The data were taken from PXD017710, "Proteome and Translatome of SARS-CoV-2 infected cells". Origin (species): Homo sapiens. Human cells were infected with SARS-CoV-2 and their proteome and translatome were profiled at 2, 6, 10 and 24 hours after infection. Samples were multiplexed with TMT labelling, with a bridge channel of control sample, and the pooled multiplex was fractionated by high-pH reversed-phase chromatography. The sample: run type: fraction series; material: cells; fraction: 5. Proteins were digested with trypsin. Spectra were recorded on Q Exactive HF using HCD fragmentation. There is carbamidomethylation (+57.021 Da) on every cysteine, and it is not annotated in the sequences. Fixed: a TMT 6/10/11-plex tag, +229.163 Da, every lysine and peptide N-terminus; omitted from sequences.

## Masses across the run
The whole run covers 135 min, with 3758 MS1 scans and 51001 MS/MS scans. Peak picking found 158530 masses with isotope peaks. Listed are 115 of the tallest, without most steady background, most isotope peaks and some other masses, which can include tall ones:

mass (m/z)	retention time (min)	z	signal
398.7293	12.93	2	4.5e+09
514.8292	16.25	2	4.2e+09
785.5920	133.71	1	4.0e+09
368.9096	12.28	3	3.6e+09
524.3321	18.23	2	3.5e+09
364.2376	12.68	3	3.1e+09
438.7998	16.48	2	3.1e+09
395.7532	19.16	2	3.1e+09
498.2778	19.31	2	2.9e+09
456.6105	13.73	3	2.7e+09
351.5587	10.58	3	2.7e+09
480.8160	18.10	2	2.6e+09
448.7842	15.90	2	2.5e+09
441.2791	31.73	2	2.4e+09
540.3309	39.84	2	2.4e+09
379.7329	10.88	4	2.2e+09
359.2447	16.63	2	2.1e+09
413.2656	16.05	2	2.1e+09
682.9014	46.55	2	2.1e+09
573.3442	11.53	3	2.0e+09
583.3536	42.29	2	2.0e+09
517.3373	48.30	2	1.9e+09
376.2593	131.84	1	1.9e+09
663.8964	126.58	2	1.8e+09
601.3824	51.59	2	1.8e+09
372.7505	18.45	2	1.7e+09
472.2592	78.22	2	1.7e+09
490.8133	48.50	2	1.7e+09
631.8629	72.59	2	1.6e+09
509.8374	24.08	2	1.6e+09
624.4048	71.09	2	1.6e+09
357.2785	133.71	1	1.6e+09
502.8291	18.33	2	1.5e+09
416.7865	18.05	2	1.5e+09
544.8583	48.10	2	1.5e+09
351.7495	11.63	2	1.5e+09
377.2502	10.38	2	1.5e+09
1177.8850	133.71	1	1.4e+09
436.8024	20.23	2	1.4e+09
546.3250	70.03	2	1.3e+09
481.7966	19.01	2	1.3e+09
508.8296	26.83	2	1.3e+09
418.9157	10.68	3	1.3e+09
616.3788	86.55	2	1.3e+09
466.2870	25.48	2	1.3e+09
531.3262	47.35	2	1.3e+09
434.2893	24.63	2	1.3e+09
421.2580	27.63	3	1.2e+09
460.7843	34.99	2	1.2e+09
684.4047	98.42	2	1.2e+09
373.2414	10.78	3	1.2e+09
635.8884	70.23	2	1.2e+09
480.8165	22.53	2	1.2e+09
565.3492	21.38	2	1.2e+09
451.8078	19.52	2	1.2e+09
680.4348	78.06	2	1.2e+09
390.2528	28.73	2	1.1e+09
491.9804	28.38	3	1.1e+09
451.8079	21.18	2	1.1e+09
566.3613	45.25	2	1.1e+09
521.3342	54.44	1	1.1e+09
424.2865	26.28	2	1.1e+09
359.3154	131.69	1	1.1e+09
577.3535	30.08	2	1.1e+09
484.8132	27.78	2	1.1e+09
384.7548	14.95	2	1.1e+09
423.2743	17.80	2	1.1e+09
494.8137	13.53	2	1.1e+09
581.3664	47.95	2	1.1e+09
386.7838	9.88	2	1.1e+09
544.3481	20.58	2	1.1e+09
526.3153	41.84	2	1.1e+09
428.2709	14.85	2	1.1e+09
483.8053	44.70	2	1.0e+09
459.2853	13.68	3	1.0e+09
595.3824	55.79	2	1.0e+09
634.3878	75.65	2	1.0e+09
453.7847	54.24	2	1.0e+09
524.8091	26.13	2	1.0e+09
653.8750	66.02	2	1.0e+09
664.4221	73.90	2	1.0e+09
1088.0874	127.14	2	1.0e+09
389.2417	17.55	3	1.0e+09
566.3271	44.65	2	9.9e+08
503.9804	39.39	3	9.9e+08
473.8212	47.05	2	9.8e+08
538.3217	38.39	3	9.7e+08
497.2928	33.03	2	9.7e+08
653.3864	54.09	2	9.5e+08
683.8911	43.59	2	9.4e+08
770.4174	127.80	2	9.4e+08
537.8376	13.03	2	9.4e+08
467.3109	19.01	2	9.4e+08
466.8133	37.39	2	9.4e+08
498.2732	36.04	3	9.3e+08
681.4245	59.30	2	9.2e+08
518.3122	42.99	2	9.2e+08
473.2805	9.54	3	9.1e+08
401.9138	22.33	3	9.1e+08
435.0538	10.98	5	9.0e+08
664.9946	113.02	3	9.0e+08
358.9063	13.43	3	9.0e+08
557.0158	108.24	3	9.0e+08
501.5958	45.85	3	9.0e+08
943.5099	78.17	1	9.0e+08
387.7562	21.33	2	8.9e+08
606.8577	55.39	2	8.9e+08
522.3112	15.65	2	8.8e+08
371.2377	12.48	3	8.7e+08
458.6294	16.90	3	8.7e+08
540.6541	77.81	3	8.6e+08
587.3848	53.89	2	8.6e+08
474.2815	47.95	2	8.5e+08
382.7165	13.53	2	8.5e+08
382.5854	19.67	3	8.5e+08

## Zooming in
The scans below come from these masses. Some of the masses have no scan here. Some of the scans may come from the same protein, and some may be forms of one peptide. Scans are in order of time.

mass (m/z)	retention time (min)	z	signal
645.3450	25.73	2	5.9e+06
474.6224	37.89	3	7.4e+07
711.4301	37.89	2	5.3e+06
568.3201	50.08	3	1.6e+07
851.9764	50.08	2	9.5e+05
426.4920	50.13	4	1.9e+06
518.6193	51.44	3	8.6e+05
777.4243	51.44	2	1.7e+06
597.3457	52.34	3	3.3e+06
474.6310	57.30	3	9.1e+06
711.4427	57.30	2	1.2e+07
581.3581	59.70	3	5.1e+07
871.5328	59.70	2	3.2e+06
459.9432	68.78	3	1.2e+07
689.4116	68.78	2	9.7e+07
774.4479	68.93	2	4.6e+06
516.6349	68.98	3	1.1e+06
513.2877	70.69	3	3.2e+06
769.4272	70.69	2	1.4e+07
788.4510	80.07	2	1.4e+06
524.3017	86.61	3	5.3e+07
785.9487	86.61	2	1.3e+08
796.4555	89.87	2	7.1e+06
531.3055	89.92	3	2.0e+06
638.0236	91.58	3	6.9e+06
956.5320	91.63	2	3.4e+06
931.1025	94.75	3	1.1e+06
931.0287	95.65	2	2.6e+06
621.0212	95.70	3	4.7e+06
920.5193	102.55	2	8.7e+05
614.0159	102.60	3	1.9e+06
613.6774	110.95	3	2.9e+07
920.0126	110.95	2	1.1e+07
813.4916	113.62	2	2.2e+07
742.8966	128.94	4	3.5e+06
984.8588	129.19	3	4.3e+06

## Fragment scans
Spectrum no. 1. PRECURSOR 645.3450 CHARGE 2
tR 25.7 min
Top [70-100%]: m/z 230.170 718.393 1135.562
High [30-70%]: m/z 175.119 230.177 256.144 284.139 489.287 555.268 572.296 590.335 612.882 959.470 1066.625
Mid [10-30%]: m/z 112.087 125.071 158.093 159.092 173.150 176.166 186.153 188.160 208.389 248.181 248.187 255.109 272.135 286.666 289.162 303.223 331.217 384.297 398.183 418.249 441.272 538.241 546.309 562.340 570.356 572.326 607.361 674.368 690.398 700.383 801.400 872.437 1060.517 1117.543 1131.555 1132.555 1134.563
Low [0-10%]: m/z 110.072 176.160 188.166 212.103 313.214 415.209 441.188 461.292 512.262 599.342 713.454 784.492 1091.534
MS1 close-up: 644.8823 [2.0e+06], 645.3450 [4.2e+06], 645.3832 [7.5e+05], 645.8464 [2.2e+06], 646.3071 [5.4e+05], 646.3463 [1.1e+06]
Interpreted peaks: {"imm. R-NH3": 112.087, "y1-NH3": 158.093, "imm. W": 159.092, "y1": 175.119, "tag ion": 230.170, "y2-NH3": 272.135, "y2": 289.162, "a1": 303.223, "b1": 331.217, "PWN internal": 398.183, "b2": 418.249, "a3": 461.292, "b3": 489.287, "y4-NH3": 555.268, "a4": 562.340, "y4": 572.296, "b4-H2O": 572.326, "b4": 590.335, "a5": 690.398, "b5-H2O": 700.383, "b5": 718.393, "y6": 801.400, "y7": 872.437, "y8": 959.470}
Leading candidate: TSATQPWNR - 99%
Source protein: TELO2-interacting protein 1 homolog (TTI1, O43156)

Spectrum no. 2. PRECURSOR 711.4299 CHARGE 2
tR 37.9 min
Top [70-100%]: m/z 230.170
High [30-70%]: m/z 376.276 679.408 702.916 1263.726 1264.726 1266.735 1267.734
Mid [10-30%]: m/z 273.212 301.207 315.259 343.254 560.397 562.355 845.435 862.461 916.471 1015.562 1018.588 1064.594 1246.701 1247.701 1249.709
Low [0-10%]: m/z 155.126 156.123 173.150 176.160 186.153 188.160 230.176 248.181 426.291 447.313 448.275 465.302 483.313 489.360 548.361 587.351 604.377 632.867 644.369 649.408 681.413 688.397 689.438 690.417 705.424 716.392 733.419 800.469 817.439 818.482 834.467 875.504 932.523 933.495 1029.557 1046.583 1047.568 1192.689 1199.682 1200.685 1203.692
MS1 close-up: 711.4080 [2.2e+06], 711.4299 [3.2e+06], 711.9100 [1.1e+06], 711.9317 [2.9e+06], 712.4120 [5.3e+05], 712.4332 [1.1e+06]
Interpreted peaks: {"tag ion": 230.170, "a1": 273.212, "b1": 301.207, "y1": 376.276, "b2": 448.275, "y2": 489.360, "y3": 560.397, "b3-NH3": 587.351, "b3": 604.377, "y4": 689.438, "prec-NH3++": 702.916, "a4": 705.424, "b4-NH3": 716.392, "b4": 733.419, "y5-H2O": 800.469, "y5": 818.482, "a5": 834.467, "b5-NH3": 845.435, "b5": 862.461, "b6-NH3": 916.471, "b6": 933.495, "a7": 1018.588, "b7-NH3": 1029.557, "b7": 1046.583}
Leading candidate: AFREEAIK - 99%
Source protein: X-ray repair cross-complementing protein 5 (XRCC5, P13010)

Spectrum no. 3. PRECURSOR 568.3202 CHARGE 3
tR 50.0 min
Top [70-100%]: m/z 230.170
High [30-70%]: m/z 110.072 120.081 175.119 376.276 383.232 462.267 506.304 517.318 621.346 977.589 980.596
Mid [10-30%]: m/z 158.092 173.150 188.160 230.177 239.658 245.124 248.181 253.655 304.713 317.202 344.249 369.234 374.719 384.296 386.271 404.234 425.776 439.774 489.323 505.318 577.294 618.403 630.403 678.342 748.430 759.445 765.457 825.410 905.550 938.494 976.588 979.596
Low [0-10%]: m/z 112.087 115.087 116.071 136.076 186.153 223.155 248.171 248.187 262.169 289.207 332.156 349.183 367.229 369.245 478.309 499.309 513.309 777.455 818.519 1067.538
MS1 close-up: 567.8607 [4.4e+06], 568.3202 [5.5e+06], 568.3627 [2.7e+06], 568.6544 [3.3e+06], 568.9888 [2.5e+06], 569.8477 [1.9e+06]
Interpreted peaks: {"imm. H": 110.072, "imm. R-NH3": 112.087, "imm. F": 120.081, "y1-NH3": 158.092, "y1": 175.119, "tag ion": 230.170, "y2-NH3": 245.124, "b2-NH3++": 253.655, "b2++": 262.169, "y3-NH3": 332.156, "y3": 349.183, "b4-NH3++": 374.719, "b4++": 383.232, "b1": 386.271, "b5++": 439.774, "y4": 462.267, "b2-H2O": 505.318, "b2-NH3": 506.304, "b6++": 513.309, "y5": 577.294, "b3-H2O": 618.403, "b8++": 621.346, "y6": 678.342, "b4-NH3": 748.430, "b4": 765.457, "y7": 825.410, "y8": 938.494, "y9": 1067.538}
Leading candidate: RHIEIFTDLSSR - 99%
Source protein: X-ray repair cross-complementing protein 5 (XRCC5, P13010)

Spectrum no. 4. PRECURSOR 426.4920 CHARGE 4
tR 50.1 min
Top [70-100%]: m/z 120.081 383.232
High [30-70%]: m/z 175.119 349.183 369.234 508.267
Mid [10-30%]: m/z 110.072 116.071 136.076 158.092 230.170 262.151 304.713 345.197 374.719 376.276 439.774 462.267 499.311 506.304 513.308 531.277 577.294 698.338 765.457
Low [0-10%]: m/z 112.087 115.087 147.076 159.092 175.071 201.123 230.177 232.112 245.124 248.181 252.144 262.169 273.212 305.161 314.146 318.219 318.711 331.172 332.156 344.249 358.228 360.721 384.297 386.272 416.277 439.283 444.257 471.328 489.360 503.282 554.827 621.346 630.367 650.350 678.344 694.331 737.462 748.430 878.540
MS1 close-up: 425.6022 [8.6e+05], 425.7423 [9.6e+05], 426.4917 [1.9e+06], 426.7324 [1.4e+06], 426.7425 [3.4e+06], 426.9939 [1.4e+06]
Same neutral mass as scan 3, in a different charge state and at about the same time. Recurring here: scan 3's b5++, b6++, b8++, y1, y3, y4, y5 and y6.
Interpreted peaks: {"imm. H": 110.072, "imm. R-NH3": 112.087, "imm. F": 120.081, "SS-CO internal": 147.076, "y1-NH3": 158.092, "SS internal": 175.071, "y1": 175.119, "LS internal": 201.123, "tag ion": 230.170, "y2-NH3": 245.124, "y2": 262.151, "b2++": 262.169, "b3++": 318.711, "y3-H2O": 331.172, "y3-NH3": 332.156, "y3": 349.183, "b4-NH3++": 374.719, "b4++": 383.232, "b1": 386.272, "b5++": 439.774, "y4-H2O": 444.257, "y4": 462.267, "b2-NH3": 506.304, "b6++": 513.308, "b7-H2O++": 554.827, "y5": 577.294, "b8++": 621.346, "y6": 678.344, "a4": 737.462, "b4-NH3": 748.430, "b4": 765.457, "b5": 878.540}
Leading candidate: RHIEIFTDLSSR - 99%
Source protein: X-ray repair cross-complementing protein 5 (XRCC5, P13010)

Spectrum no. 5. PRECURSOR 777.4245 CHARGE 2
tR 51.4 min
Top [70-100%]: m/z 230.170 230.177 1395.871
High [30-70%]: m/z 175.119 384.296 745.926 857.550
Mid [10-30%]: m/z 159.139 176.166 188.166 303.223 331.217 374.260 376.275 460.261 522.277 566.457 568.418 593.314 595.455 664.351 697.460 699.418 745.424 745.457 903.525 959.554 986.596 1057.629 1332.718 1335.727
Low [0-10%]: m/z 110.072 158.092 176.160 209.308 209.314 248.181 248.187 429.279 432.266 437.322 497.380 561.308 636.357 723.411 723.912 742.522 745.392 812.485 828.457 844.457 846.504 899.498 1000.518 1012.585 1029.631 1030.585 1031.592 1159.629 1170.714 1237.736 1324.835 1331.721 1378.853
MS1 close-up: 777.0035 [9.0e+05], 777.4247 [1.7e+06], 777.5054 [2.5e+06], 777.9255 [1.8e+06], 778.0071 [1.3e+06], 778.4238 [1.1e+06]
Interpreted peaks: {"y1-NH3": 158.092, "y1": 175.119, "tag ion": 230.170, "a1": 303.223, "b1": 331.217, "a2": 432.266, "b2": 460.261, "b3": 561.308, "b5-CH4SO": 745.392, "prec-CH4SO++": 745.424, "y7": 745.457, "b6-CH4SO": 844.457, "y8": 846.504, "y10-CH4SO": 1030.585, "y10-CH4SO isotope": 1031.592, "y11-CH4SO": 1159.629}
Leading candidate: TETM[+15.9949]TVSSLAIR - 90%
Source protein: Band 4.1-like protein 1 (EPB41L1, Q9H4G0)

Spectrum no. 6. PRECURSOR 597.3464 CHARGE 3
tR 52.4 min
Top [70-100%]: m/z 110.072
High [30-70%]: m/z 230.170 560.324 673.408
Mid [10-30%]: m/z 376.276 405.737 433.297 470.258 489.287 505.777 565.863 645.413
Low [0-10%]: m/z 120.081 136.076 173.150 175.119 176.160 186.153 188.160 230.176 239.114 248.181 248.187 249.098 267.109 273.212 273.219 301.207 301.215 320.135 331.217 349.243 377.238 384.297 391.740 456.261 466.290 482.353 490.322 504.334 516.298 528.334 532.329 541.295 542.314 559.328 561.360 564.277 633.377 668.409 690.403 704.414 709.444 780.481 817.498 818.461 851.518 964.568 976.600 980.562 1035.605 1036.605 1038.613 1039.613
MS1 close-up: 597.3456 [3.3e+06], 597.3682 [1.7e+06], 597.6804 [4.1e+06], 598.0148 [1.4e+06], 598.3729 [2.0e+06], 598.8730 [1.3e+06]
Interpreted peaks: {"imm. H": 110.072, "imm. Y": 136.076, "tag ion": 230.170, "HE-CO internal": 239.114, "HE-H2O internal": 249.098, "HE internal": 267.109, "b1": 331.217, "y1": 376.276, "b6++": 405.737, "y2": 433.297, "b7++": 470.258, "b3": 489.287, "b8++": 505.777, "a4": 532.329, "b9++": 541.295, "b4-H2O": 542.314, "b4": 560.324, "a5": 645.413, "b5": 673.408, "y4": 709.444, "y5": 780.481, "y6": 851.518, "y7": 980.562}
Leading candidate: TGTALHEAALYGK - 99%
Source protein: Caskin-2 (CASKIN2, Q8WXE0)

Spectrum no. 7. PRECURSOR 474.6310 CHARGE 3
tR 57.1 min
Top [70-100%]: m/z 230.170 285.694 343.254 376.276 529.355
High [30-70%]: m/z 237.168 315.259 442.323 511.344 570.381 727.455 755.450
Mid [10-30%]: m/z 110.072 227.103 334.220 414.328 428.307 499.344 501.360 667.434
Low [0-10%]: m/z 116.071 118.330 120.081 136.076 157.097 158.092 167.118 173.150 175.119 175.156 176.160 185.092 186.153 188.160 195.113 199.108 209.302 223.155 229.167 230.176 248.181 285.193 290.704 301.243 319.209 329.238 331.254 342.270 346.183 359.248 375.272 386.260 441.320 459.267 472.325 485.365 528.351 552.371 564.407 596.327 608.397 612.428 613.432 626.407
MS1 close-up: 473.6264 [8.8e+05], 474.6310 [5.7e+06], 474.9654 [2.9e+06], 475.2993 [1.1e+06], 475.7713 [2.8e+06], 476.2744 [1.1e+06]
Interpreted peaks: {"SP-CO internal": 157.097, "PP-CO internal": 167.118, "SP internal": 185.092, "PP internal": 195.113, "PE-CO internal": 199.108, "PE internal": 227.103, "tag ion": 230.170, "y2++": 237.168, "y3++": 285.694, "a1": 315.259, "y4++": 334.220, "b1": 343.254, "y1-NH3": 359.248, "y1": 376.276, "a2": 414.328, "b2": 442.323, "a3": 501.360, "b3-H2O": 511.344, "b3": 529.355, "y3-H2O": 552.371, "y3": 570.381, "b4-H2O": 608.397, "b4": 626.407, "y4": 667.434, "a5": 727.455, "b5": 755.450}
Leading candidate: LVSPEPPPK - 99%
Source protein: Band 4.1-like protein 1 (EPB41L1, Q9H4G0)

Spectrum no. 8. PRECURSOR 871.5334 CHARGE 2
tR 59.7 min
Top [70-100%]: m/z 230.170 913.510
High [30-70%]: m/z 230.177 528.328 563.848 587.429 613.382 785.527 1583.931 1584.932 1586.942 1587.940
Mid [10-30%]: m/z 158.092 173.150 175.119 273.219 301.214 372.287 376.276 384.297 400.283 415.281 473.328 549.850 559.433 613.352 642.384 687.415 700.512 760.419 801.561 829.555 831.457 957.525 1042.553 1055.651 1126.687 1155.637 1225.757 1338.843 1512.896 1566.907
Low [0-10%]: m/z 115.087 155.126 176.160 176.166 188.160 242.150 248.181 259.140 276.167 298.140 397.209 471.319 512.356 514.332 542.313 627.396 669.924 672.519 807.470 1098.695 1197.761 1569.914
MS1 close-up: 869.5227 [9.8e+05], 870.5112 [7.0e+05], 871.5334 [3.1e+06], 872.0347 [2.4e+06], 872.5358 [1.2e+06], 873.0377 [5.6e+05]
Interpreted peaks: {"y1-NH3": 158.092, "y1": 175.119, "tag ion": 230.170, "LQ internal": 242.150, "y2-NH3": 259.140, "y2": 276.167, "PEA internal": 298.140, "PEAV internal": 397.209, "b5++": 528.328, "a1": 559.433, "b6++": 563.848, "b1": 587.429, "b7++": 613.382, "b8++": 669.924, "a2": 672.519, "y6": 687.415, "b2": 700.512, "a3": 801.561, "b3": 829.555, "y8": 913.510, "y9": 1042.553, "b5": 1055.651, "a6": 1098.695, "b6": 1126.687, "y10": 1155.637, "a7": 1197.761, "b7": 1225.757, "b8": 1338.843}
Leading candidate: KIEPEAVLQTR - 99%
Source protein: Band 4.1-like protein 1 (EPB41L1, Q9H4G0)

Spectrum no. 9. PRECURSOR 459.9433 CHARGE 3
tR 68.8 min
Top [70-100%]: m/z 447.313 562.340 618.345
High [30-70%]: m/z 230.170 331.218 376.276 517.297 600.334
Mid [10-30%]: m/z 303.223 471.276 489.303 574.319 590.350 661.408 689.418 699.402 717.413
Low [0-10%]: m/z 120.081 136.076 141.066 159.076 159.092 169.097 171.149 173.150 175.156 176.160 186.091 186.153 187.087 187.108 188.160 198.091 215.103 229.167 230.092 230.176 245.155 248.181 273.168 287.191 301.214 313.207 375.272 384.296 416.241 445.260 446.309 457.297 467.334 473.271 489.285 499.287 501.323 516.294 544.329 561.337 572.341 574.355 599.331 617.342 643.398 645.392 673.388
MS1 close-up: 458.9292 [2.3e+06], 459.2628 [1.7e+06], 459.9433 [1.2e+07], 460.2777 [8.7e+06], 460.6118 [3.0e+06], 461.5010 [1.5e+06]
Interpreted peaks: {"imm. W": 159.092, "VD-CO internal": 187.108, "VD internal": 215.103, "tag ion": 230.170, "a1": 303.223, "b1": 331.218, "y1": 376.276, "y2": 447.313, "a2": 489.303, "b2-H2O": 499.287, "b2": 517.297, "y3-H2O": 544.329, "y3": 562.340, "a3": 590.350, "b3-H2O": 600.334, "b3": 618.345, "y4-H2O": 643.398, "y4": 661.408, "a4": 689.418, "b4-H2O": 699.402, "b4": 717.413}
Leading candidate: TWTVVDAK - 99%
Source protein: X-ray repair cross-complementing protein 5 (XRCC5, P13010)

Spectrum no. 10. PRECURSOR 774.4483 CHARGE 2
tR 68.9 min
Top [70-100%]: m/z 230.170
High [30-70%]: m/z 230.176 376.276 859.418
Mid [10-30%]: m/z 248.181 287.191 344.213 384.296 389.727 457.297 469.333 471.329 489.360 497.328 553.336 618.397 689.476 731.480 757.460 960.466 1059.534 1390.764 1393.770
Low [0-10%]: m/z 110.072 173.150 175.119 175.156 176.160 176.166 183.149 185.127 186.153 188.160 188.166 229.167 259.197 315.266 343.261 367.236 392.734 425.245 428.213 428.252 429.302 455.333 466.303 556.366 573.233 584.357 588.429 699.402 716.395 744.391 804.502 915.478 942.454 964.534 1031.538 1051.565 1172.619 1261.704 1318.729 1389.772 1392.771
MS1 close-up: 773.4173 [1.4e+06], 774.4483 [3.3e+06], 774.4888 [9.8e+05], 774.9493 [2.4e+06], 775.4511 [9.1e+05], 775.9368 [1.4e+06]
Interpreted peaks: {"tag ion": 230.170, "a1": 259.197, "b1": 287.191, "y1": 376.276, "a3": 469.333, "y2": 489.360, "b3": 497.328, "a4": 556.366, "PLSCD internal": 573.233, "b4": 584.357, "y3": 588.429, "y4": 689.476, "a5": 716.395, "b5": 744.391, "y5": 804.502, "b6": 859.418, "b7-H2O": 942.454, "b7": 960.466, "y6": 964.534, "a8": 1031.538, "y7": 1051.565, "b8": 1059.534, "b9": 1172.619, "y9": 1261.704}
Leading candidate: GPLSCDTVLK - 99%
Source protein: Cyclin-G-associated kinase (GAK, O14976)

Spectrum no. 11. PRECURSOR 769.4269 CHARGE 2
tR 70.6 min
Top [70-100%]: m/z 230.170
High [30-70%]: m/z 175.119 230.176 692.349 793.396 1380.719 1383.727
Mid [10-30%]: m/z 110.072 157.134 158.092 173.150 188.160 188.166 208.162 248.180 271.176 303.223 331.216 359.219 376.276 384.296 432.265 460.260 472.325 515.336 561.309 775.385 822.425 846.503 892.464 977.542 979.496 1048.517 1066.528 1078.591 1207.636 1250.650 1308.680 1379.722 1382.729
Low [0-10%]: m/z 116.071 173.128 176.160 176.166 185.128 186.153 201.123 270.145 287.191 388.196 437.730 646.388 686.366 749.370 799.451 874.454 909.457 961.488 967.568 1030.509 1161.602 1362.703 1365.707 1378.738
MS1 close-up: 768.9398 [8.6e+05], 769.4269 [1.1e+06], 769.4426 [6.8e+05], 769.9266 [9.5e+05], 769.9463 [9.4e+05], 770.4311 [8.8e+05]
Compared with scan 5, the neutral mass is about 16.00 Da lighter. Recurring here: that scan's b1, b2, b3, y1 and y8.
Interpreted peaks: {"LA-CO internal": 157.134, "y1-NH3": 158.092, "TV-CO internal": 173.128, "y1": 175.119, "LA internal": 185.128, "TV internal": 201.123, "tag ion": 230.170, "y2-NH3": 271.176, "a1": 303.223, "b1": 331.216, "a2": 432.265, "b2": 460.260, "y4": 472.325, "b3": 561.309, "y6": 646.388, "b4": 692.349, "b5-H2O": 775.385, "b5": 793.396, "y8": 846.503, "b6-H2O": 874.454, "b6": 892.464, "b7-H2O": 961.488, "y9": 977.542, "b7": 979.496, "b8-H2O": 1048.517, "b8": 1066.528, "y10": 1078.591, "b9-H2O": 1161.602, "y11": 1207.636, "b10": 1250.650}
Leading candidate: TETMTVSSLAIR - 99%
Source protein: Band 4.1-like protein 1 (EPB41L1, Q9H4G0)

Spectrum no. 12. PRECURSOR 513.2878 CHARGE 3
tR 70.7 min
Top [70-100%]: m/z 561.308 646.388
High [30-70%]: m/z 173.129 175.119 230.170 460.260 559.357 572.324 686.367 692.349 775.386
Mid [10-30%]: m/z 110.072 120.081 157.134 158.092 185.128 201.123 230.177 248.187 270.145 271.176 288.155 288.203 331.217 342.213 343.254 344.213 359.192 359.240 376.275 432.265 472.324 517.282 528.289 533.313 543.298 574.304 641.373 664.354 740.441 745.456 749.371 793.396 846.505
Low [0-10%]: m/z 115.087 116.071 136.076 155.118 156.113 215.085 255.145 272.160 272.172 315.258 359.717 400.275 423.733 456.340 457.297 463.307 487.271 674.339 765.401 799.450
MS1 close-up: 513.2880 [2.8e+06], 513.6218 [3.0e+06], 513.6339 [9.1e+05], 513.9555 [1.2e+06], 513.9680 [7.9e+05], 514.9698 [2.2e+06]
The same neutral mass as scan 11, in a different charge state and at about the same time. Shared peaks include that scan's b2, b3, b4, b5, y1, y4, y6 and y8.
Interpreted peaks: {"LA-CO internal": 157.134, "y1-NH3": 158.092, "TV-CO internal": 173.129, "y1": 175.119, "LA internal": 185.128, "TV internal": 201.123, "tag ion": 230.170, "TVS-H2O internal": 270.145, "y2-NH3": 271.176, "SLA internal": 272.160, "TVS internal": 288.155, "y2": 288.203, "b1": 331.217, "y3-NH3": 342.213, "SSLA internal": 359.192, "y3": 359.240, "a2": 432.265, "b2": 460.260, "y4": 472.324, "a3": 533.313, "b3-H2O": 543.298, "y5": 559.357, "b3": 561.308, "y6": 646.388, "a4": 664.354, "b4-H2O": 674.339, "b4": 692.349, "y7": 745.456, "a5": 765.401, "b5-H2O": 775.386, "b5": 793.396, "y8": 846.505}
Leading candidate: TETMTVSSLAIR - 99%
Source protein: Band 4.1-like protein 1 (EPB41L1, Q9H4G0)

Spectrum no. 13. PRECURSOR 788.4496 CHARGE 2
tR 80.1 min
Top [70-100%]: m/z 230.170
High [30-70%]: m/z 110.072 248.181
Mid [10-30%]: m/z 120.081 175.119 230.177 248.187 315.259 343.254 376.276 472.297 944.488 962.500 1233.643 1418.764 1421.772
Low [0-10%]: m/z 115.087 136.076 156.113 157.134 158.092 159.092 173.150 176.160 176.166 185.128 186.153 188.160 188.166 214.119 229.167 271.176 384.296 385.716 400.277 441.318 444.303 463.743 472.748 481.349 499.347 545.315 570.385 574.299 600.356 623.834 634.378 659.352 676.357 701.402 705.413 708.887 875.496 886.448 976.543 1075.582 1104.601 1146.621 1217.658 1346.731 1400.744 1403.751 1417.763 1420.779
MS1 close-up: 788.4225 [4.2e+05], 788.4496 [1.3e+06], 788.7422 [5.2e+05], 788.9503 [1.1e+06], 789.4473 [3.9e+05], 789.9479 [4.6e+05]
Interpreted peaks: {"y1-NH3": 158.092, "y1": 175.119, "AAA internal": 214.119, "tag ion": 230.170, "y2-NH3": 271.176, "a1": 315.259, "b1": 343.254, "a2": 444.303, "b2": 472.297, "b3": 600.356, "b4": 701.402, "y9": 875.496, "b7-H2O": 944.488, "b7": 962.500, "y10": 976.543, "b8": 1075.582, "y11": 1104.601, "b9": 1146.621, "b10": 1217.658, "y12": 1233.643}
Leading candidate: LEQTSSSLAAALR - 99%
Source protein: Caskin-2 (CASKIN2, Q8WXE0)

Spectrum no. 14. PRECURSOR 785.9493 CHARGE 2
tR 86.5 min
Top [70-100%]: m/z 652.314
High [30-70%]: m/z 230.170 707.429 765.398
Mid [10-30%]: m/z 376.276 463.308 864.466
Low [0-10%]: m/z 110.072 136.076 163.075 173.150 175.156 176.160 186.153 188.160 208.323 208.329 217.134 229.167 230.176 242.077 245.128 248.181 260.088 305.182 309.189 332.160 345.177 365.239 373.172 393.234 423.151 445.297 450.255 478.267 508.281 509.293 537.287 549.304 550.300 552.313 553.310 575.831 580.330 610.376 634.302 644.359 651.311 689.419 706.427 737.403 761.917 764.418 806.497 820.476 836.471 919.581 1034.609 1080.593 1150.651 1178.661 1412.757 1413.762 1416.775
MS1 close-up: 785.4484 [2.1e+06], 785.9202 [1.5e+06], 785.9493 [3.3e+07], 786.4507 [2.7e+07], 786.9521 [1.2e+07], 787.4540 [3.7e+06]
Interpreted peaks: {"imm. Y": 136.076, "PF-CO internal": 217.134, "tag ion": 230.170, "GSD-H2O internal": 242.077, "PF internal": 245.128, "GSD internal": 260.088, "PFS internal": 332.160, "a1": 365.239, "GSDI internal": 373.172, "y1": 376.276, "b1": 393.234, "y2-H2O": 445.297, "b2": 450.255, "y2": 463.308, "a3": 509.293, "b3": 537.287, "y8-H2O++": 552.313, "y3": 610.376, "b4-H2O": 634.302, "b4": 652.314, "y4-H2O": 689.419, "y4": 707.429, "a5": 737.403, "b5": 765.398, "y5": 806.497, "a6": 836.471, "b6": 864.466, "y6": 919.581, "y7": 1034.609, "y9": 1178.661}
Leading candidate: YGSDIVPFSK - 99%
Source protein: X-ray repair cross-complementing protein 5 (XRCC5, P13010)

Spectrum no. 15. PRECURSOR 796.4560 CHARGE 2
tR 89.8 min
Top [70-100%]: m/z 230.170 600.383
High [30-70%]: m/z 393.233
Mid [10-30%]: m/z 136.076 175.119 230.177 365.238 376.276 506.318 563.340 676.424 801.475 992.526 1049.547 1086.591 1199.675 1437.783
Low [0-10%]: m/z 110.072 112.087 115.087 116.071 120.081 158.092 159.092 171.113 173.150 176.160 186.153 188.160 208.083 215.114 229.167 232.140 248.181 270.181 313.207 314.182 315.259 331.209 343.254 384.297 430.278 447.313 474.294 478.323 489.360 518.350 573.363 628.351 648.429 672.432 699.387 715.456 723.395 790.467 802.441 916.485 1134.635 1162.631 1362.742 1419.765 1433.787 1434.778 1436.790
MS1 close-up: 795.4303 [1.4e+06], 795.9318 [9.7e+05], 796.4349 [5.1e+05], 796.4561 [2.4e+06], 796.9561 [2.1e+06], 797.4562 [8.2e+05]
Interpreted peaks: {"imm. R-NH3": 112.087, "imm. Y": 136.076, "y1-NH3": 158.092, "LG internal": 171.113, "y1": 175.119, "y2-NH3": 215.114, "tag ion": 230.170, "y2": 232.140, "GLV internal": 270.181, "y3-NH3": 314.182, "y3": 331.209, "a1": 365.238, "b1": 393.233, "y4": 430.278, "a2": 478.323, "b2": 506.318, "b3": 563.340, "y6": 600.383, "a4": 648.429, "b4": 676.424, "b5": 790.467, "y8": 802.441, "y9": 916.485, "b7": 992.526, "b8": 1049.547, "y11": 1086.591, "a9": 1134.635, "b9": 1162.631, "y12": 1199.675}
Leading candidate: YLGINSDGLVVGR - 99%
Source protein: Protein FRG1 (FRG1, Q14331)

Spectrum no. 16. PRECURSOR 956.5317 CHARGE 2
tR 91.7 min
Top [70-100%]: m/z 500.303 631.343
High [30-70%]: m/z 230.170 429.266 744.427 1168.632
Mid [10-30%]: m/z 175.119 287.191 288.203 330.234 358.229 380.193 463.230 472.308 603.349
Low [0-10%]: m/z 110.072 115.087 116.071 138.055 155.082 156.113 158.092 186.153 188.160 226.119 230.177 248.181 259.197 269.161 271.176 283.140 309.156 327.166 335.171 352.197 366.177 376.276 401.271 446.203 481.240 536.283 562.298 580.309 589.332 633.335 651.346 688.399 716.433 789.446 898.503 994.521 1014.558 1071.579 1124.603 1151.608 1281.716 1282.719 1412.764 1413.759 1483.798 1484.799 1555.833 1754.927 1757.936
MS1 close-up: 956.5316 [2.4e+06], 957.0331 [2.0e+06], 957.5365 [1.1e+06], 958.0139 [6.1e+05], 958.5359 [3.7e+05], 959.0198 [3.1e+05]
Interpreted peaks: {"PG internal": 155.082, "y1-NH3": 158.092, "y1": 175.119, "PQ internal": 226.119, "tag ion": 230.170, "a1": 259.197, "y2-NH3": 271.176, "GPQ internal": 283.140, "b1": 287.191, "y2": 288.203, "PQT-H2O internal": 309.156, "PQT internal": 327.166, "a2": 330.234, "b2": 358.229, "PGPQ internal": 380.193, "a3": 401.271, "b3": 429.266, "a4": 472.308, "PGPQT internal": 481.240, "b4": 500.303, "PGPQTV internal": 580.309, "y5": 589.332, "a5": 603.349, "b5": 631.343, "y6": 688.399, "a6": 716.433, "b6": 744.427, "y7": 789.446, "b8": 898.503, "y9": 1014.558, "y10": 1071.579, "y11-NH3": 1151.608, "y11": 1168.632, "y12": 1281.716, "y12 isotope": 1282.719, "y13": 1412.764, "y13 isotope": 1413.759, "y14": 1483.798, "y14 isotope": 1484.799}
Leading candidate: GAAAMIPGPQTVATEIR - 99%
Source protein: Band 4.1-like protein 1 (EPB41L1, Q9H4G0)

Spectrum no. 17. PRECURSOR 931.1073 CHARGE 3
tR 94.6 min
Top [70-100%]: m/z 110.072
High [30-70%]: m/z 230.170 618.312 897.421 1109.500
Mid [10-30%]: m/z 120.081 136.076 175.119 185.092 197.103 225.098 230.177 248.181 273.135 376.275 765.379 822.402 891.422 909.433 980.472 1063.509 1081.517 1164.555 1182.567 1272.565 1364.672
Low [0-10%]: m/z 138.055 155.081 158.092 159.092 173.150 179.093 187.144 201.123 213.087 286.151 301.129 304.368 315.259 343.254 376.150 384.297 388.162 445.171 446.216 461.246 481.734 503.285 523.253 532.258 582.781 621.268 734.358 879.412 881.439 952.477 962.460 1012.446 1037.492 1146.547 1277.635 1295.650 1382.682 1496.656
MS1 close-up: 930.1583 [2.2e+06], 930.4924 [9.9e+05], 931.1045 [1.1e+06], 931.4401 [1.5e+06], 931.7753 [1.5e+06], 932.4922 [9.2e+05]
Interpreted peaks: {"imm. H": 110.072, "imm. F": 120.081, "imm. Y": 136.076, "y1-NH3": 158.092, "imm. W": 159.092, "y1": 175.119, "PD-CO internal": 185.092, "SH-CO internal": 197.103, "IS internal": 201.123, "PD internal": 213.087, "SH internal": 225.098, "tag ion": 230.170, "HY-CO internal": 273.135, "y2-NH3": 286.151, "HY internal": 301.129, "a1": 315.259, "b1": 343.254, "YPD internal": 376.150, "SHY internal": 388.162, "y4": 461.246, "b2": 503.285, "b3": 618.312, "y6": 734.358, "b4": 765.379, "b5": 822.402, "y7-H2O": 879.412, "a6": 881.439, "b6-H2O": 891.422, "y7": 897.421, "b6": 909.433, "a7": 952.477, "b7-H2O": 962.460, "b7": 980.472, "y8": 1012.446, "b8-H2O": 1063.509, "b8": 1081.517, "y9": 1109.500, "b9-H2O": 1164.555, "b9": 1182.567, "y10": 1272.565, "b10-H2O": 1277.635, "b10": 1295.650, "b11-H2O": 1364.672, "b11": 1382.682, "y12": 1496.656}
Leading candidate: LCDFGSATTISHYPDYSWSAQR - 99%
Source protein: Cyclin-G-associated kinase (GAK, O14976)

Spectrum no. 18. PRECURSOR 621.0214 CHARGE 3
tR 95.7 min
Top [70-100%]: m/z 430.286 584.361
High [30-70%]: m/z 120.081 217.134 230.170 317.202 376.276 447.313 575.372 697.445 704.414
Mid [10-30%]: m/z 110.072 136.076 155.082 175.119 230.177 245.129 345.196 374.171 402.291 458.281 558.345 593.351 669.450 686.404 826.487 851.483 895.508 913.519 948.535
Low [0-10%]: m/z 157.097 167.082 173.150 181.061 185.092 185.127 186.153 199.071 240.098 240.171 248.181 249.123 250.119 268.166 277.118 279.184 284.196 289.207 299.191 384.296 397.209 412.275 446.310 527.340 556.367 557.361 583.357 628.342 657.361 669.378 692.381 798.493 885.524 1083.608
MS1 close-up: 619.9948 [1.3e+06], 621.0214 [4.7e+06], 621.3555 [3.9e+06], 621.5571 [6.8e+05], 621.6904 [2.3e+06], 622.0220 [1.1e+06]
Interpreted peaks: {"imm. F": 120.081, "PG internal": 155.082, "SP-CO internal": 157.097, "SP-H2O internal": 167.082, "SP internal": 185.092, "PF-CO internal": 217.134, "tag ion": 230.170, "PF internal": 245.129, "FE-CO internal": 249.123, "IPG internal": 268.166, "FE internal": 277.118, "a1": 289.207, "b1": 317.202, "PFE internal": 374.171, "y1": 376.276, "PGIE internal": 397.209, "a2": 402.291, "b2-H2O": 412.275, "b2": 430.286, "y2": 447.313, "b3": 527.340, "a4": 556.367, "y3-H2O": 557.361, "y3-NH3": 558.345, "y3": 575.372, "b4": 584.361, "a5": 669.450, "y4-H2O": 686.404, "b5": 697.445, "y4": 704.414, "a6": 798.493, "b6": 826.487, "y5": 851.483, "a7": 885.524, "b7-H2O": 895.508, "b7": 913.519, "y6": 948.535}
Leading candidate: SIPGIESPFEQAK - 99%
Source protein: X-ray repair cross-complementing protein 5 (XRCC5, P13010)

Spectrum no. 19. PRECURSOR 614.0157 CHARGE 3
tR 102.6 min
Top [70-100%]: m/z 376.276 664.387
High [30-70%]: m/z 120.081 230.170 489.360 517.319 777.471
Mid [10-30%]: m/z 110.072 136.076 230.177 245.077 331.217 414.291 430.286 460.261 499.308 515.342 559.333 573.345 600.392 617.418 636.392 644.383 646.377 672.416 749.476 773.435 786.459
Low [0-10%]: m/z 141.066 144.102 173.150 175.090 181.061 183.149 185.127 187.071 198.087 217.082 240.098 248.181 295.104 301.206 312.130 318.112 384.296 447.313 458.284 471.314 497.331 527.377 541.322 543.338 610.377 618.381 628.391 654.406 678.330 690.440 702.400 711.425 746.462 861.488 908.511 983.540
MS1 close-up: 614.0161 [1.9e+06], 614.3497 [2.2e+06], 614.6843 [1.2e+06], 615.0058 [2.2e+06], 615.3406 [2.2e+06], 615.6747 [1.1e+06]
Interpreted peaks: {"imm. F": 120.081, "AD internal": 187.071, "DE-CO internal": 217.082, "tag ion": 230.170, "DE internal": 245.077, "MAD internal": 318.112, "b1": 331.217, "y1": 376.276, "b2": 430.286, "y2": 489.360, "b3-H2O": 499.308, "b3": 517.319, "y3-NH3": 600.392, "y3": 617.418, "a4": 636.392, "b4-H2O": 646.377, "b4": 664.387, "y4": 746.462, "a5": 749.476, "b5": 777.471, "y5": 861.488, "b6": 908.511}
Leading candidate: TVSFIMADEQLK - 99%
Source protein: TELO2-interacting protein 1 homolog (TTI1, O43156)

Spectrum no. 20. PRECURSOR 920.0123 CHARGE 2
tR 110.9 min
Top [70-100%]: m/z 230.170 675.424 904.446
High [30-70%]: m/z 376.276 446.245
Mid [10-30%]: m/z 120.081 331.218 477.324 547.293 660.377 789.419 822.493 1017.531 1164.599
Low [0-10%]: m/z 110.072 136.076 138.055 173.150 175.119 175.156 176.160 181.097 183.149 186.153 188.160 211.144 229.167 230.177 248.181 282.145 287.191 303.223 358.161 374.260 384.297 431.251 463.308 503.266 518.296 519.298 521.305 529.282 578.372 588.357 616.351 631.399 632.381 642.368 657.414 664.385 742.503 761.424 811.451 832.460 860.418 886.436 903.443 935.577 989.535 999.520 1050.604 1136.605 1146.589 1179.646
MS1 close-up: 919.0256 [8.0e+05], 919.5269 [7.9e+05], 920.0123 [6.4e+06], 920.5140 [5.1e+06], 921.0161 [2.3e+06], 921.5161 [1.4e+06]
Interpreted peaks: {"imm. F": 120.081, "tag ion": 230.170, "a1": 303.223, "b1": 331.218, "LED internal": 358.161, "y1": 376.276, "b2": 446.245, "y2": 477.324, "a3": 519.298, "b3-H2O": 529.282, "b3": 547.293, "y3": 578.372, "a4": 632.381, "b4-H2O": 642.368, "y4-H2O": 657.414, "b4": 660.377, "y4": 675.424, "a5": 761.424, "b5": 789.419, "y5": 822.493, "b6-H2O": 886.436, "b6": 904.446, "y6": 935.577, "a7": 989.535, "b7-H2O": 999.520, "b7": 1017.531, "y7": 1050.604, "a8": 1136.605, "b8-H2O": 1146.589, "b8": 1164.599, "y8": 1179.646}
Leading candidate: TDTLEDLFPTTK - 99%
Source protein: X-ray repair cross-complementing protein 5 (XRCC5, P13010)

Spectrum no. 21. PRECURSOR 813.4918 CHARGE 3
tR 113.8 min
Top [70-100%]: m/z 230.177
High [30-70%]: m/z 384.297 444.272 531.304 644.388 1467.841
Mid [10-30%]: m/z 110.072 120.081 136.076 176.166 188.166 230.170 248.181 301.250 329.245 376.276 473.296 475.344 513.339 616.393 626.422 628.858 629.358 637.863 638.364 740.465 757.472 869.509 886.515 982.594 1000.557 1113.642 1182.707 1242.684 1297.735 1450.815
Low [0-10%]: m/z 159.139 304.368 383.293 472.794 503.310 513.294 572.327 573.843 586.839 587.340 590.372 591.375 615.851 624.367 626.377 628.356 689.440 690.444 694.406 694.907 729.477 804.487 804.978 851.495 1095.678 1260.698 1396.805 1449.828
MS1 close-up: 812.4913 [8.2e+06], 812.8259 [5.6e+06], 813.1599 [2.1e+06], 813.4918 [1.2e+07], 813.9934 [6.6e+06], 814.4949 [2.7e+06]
Interpreted peaks: none
Leading candidate: none found

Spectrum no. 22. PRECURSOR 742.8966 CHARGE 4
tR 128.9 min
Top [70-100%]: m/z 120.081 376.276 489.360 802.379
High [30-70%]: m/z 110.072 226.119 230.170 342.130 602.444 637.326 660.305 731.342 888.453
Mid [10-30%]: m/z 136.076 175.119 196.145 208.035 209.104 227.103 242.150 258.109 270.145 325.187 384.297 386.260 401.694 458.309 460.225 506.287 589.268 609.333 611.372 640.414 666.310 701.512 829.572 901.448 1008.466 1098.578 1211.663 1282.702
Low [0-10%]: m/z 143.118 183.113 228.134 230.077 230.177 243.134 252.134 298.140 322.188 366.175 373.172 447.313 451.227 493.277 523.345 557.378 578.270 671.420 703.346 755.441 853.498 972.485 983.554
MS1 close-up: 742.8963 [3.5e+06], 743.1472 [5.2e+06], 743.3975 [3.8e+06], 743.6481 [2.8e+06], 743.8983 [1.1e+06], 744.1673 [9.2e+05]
Interpreted peaks: {"imm. H": 110.072, "y1": 175.119, "tag ion": 230.170, "AAV internal": 242.150, "IHA internal": 322.188, "y4": 458.309, "b2": 460.225, "y5": 557.378, "b3": 589.268, "y6-CH4SO": 640.414, "b4": 660.305, "a5": 703.346, "b5": 731.342, "y7-CH4SO": 755.441, "b6": 802.379, "b7": 901.448, "b8": 972.485, "y9-CH4SO": 983.554, "y10-CH4SO": 1098.578, "y11-CH4SO": 1211.663, "y12-CH4SO": 1282.702}
Leading candidate: DDEAAAVALSSLIHALDDLDM[+15.9949]VAIVR - 90%
Source protein: X-ray repair cross-complementing protein 5 (XRCC5, P13010)

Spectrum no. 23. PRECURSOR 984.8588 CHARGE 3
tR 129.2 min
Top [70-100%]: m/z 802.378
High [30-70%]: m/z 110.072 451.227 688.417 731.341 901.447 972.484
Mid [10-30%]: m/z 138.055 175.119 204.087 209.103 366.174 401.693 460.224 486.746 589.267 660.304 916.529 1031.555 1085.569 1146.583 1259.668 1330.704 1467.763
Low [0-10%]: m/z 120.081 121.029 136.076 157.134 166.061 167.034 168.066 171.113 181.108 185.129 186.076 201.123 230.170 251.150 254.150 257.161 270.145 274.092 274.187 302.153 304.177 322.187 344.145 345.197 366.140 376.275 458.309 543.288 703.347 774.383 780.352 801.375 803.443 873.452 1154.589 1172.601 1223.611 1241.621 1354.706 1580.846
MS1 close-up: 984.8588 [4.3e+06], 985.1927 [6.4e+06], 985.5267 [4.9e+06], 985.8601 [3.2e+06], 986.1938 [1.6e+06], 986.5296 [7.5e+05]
Against scan 22, the neutral mass is about 16.00 Da lighter. Recurring here: that scan's b3, b4, b5, b6, b7, b8, y1 and y4.
Interpreted peaks: {"imm. H": 110.072, "AL-CO internal": 157.134, "AV internal": 171.113, "y1": 175.119, "HA-CO internal": 181.108, "AL internal": 185.129, "LS internal": 201.123, "HA internal": 209.103, "tag ion": 230.170, "IH internal": 251.150, "y2-NH3": 257.161, "y2": 274.187, "MVA internal": 302.153, "IHA internal": 322.187, "LDD internal": 344.145, "b1": 345.197, "y4": 458.309, "b2": 460.224, "b3": 589.267, "b4": 660.304, "y6": 688.417, "a5": 703.347, "b5": 731.341, "a6": 774.383, "b6": 802.378, "y7": 803.443, "a7": 873.452, "b7": 901.447, "y8": 916.529, "b8": 972.484, "y9": 1031.555, "b9": 1085.569, "y10": 1146.583, "b10-H2O": 1154.589, "b10": 1172.601, "b11-H2O": 1241.621, "y11": 1259.668, "y12": 1330.704, "b12-H2O": 1354.706, "y13": 1467.763, "y14": 1580.846}
Leading candidate: DDEAAAVALSSLIHALDDLDMVAIVR - 99%
Source protein: X-ray repair cross-complementing protein 5 (XRCC5, P13010)

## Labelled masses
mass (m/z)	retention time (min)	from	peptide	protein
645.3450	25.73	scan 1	TSATQPWNR	TTI1
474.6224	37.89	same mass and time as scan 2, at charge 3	AFREEAIK	XRCC5
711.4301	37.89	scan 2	AFREEAIK	XRCC5
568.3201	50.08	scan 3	RHIEIFTDLSSR	XRCC5
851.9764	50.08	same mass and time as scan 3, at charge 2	RHIEIFTDLSSR	XRCC5
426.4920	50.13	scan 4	RHIEIFTDLSSR	XRCC5
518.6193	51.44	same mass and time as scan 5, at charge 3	TETM[+15.9949]TVSSLAIR	EPB41L1
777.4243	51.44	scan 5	TETM[+15.9949]TVSSLAIR	EPB41L1
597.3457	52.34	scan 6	TGTALHEAALYGK	CASKIN2
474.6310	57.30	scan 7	LVSPEPPPK	EPB41L1
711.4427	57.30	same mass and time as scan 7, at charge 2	LVSPEPPPK	EPB41L1
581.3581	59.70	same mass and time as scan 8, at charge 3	KIEPEAVLQTR	EPB41L1
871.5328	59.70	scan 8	KIEPEAVLQTR	EPB41L1
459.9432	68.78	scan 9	TWTVVDAK	XRCC5
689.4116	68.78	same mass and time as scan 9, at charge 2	TWTVVDAK	XRCC5
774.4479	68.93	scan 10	GPLSCDTVLK	GAK
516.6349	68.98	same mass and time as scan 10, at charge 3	GPLSCDTVLK	GAK
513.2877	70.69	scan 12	TETMTVSSLAIR	EPB41L1
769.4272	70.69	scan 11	TETMTVSSLAIR	EPB41L1
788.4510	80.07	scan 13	LEQTSSSLAAALR	CASKIN2
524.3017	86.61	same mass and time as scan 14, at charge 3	YGSDIVPFSK	XRCC5
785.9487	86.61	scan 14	YGSDIVPFSK	XRCC5
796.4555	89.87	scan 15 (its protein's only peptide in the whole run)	YLGINSDGLVVGR	FRG1 (rests on one peptide)
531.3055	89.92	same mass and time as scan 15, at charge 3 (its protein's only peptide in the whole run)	YLGINSDGLVVGR	FRG1 (rests on one peptide)
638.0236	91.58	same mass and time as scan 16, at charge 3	GAAAMIPGPQTVATEIR	EPB41L1
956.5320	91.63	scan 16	GAAAMIPGPQTVATEIR	EPB41L1
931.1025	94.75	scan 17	LCDFGSATTISHYPDYSWSAQR	GAK
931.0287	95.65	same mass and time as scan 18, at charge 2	SIPGIESPFEQAK	XRCC5
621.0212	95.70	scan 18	SIPGIESPFEQAK	XRCC5
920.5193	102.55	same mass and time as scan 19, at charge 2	TVSFIMADEQLK	TTI1
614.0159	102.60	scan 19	TVSFIMADEQLK	TTI1
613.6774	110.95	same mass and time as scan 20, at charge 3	TDTLEDLFPTTK	XRCC5
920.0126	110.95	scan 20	TDTLEDLFPTTK	XRCC5
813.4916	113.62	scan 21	unknown	-
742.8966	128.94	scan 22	DDEAAAVALSSLIHALDDLDM[+15.9949]VAIVR	XRCC5
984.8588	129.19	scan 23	DDEAAAVALSSLIHALDDLDMVAIVR	XRCC5

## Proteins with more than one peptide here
- Scans 1 and 19: 2 peptides of TELO2-interacting protein 1 homolog (TTI1, O43156). These scans cover residues 242-253 and 462-470 of its 1089 residues.
- Scans 2, 3, 4, 9, 14, 18, 20, 22 and 23: 7 peptides of X-ray repair cross-complementing protein 5 (XRCC5, P13010). These scans cover residues 23-35, 130-141, 275-282, 316-325, 369-394, 470-481 and 641-648 of its 732 residues.
- Scans 5, 7, 8, 11, 12 and 16: 4 peptides of Band 4.1-like protein 1 (EPB41L1, Q9H4G0). These scans cover residues 376-384, 697-708, 710-720 and 765-781 of its 881 residues.
- Scans 6 and 13: 2 peptides of Caskin-2 (CASKIN2, Q8WXE0). These scans cover residues 221-233 and 1148-1160 of its 1202 residues.
- Scans 10 and 17: 2 peptides of Cyclin-G-associated kinase (GAK, O14976). These scans cover residues 141-150 and 189-210 of its 1311 residues.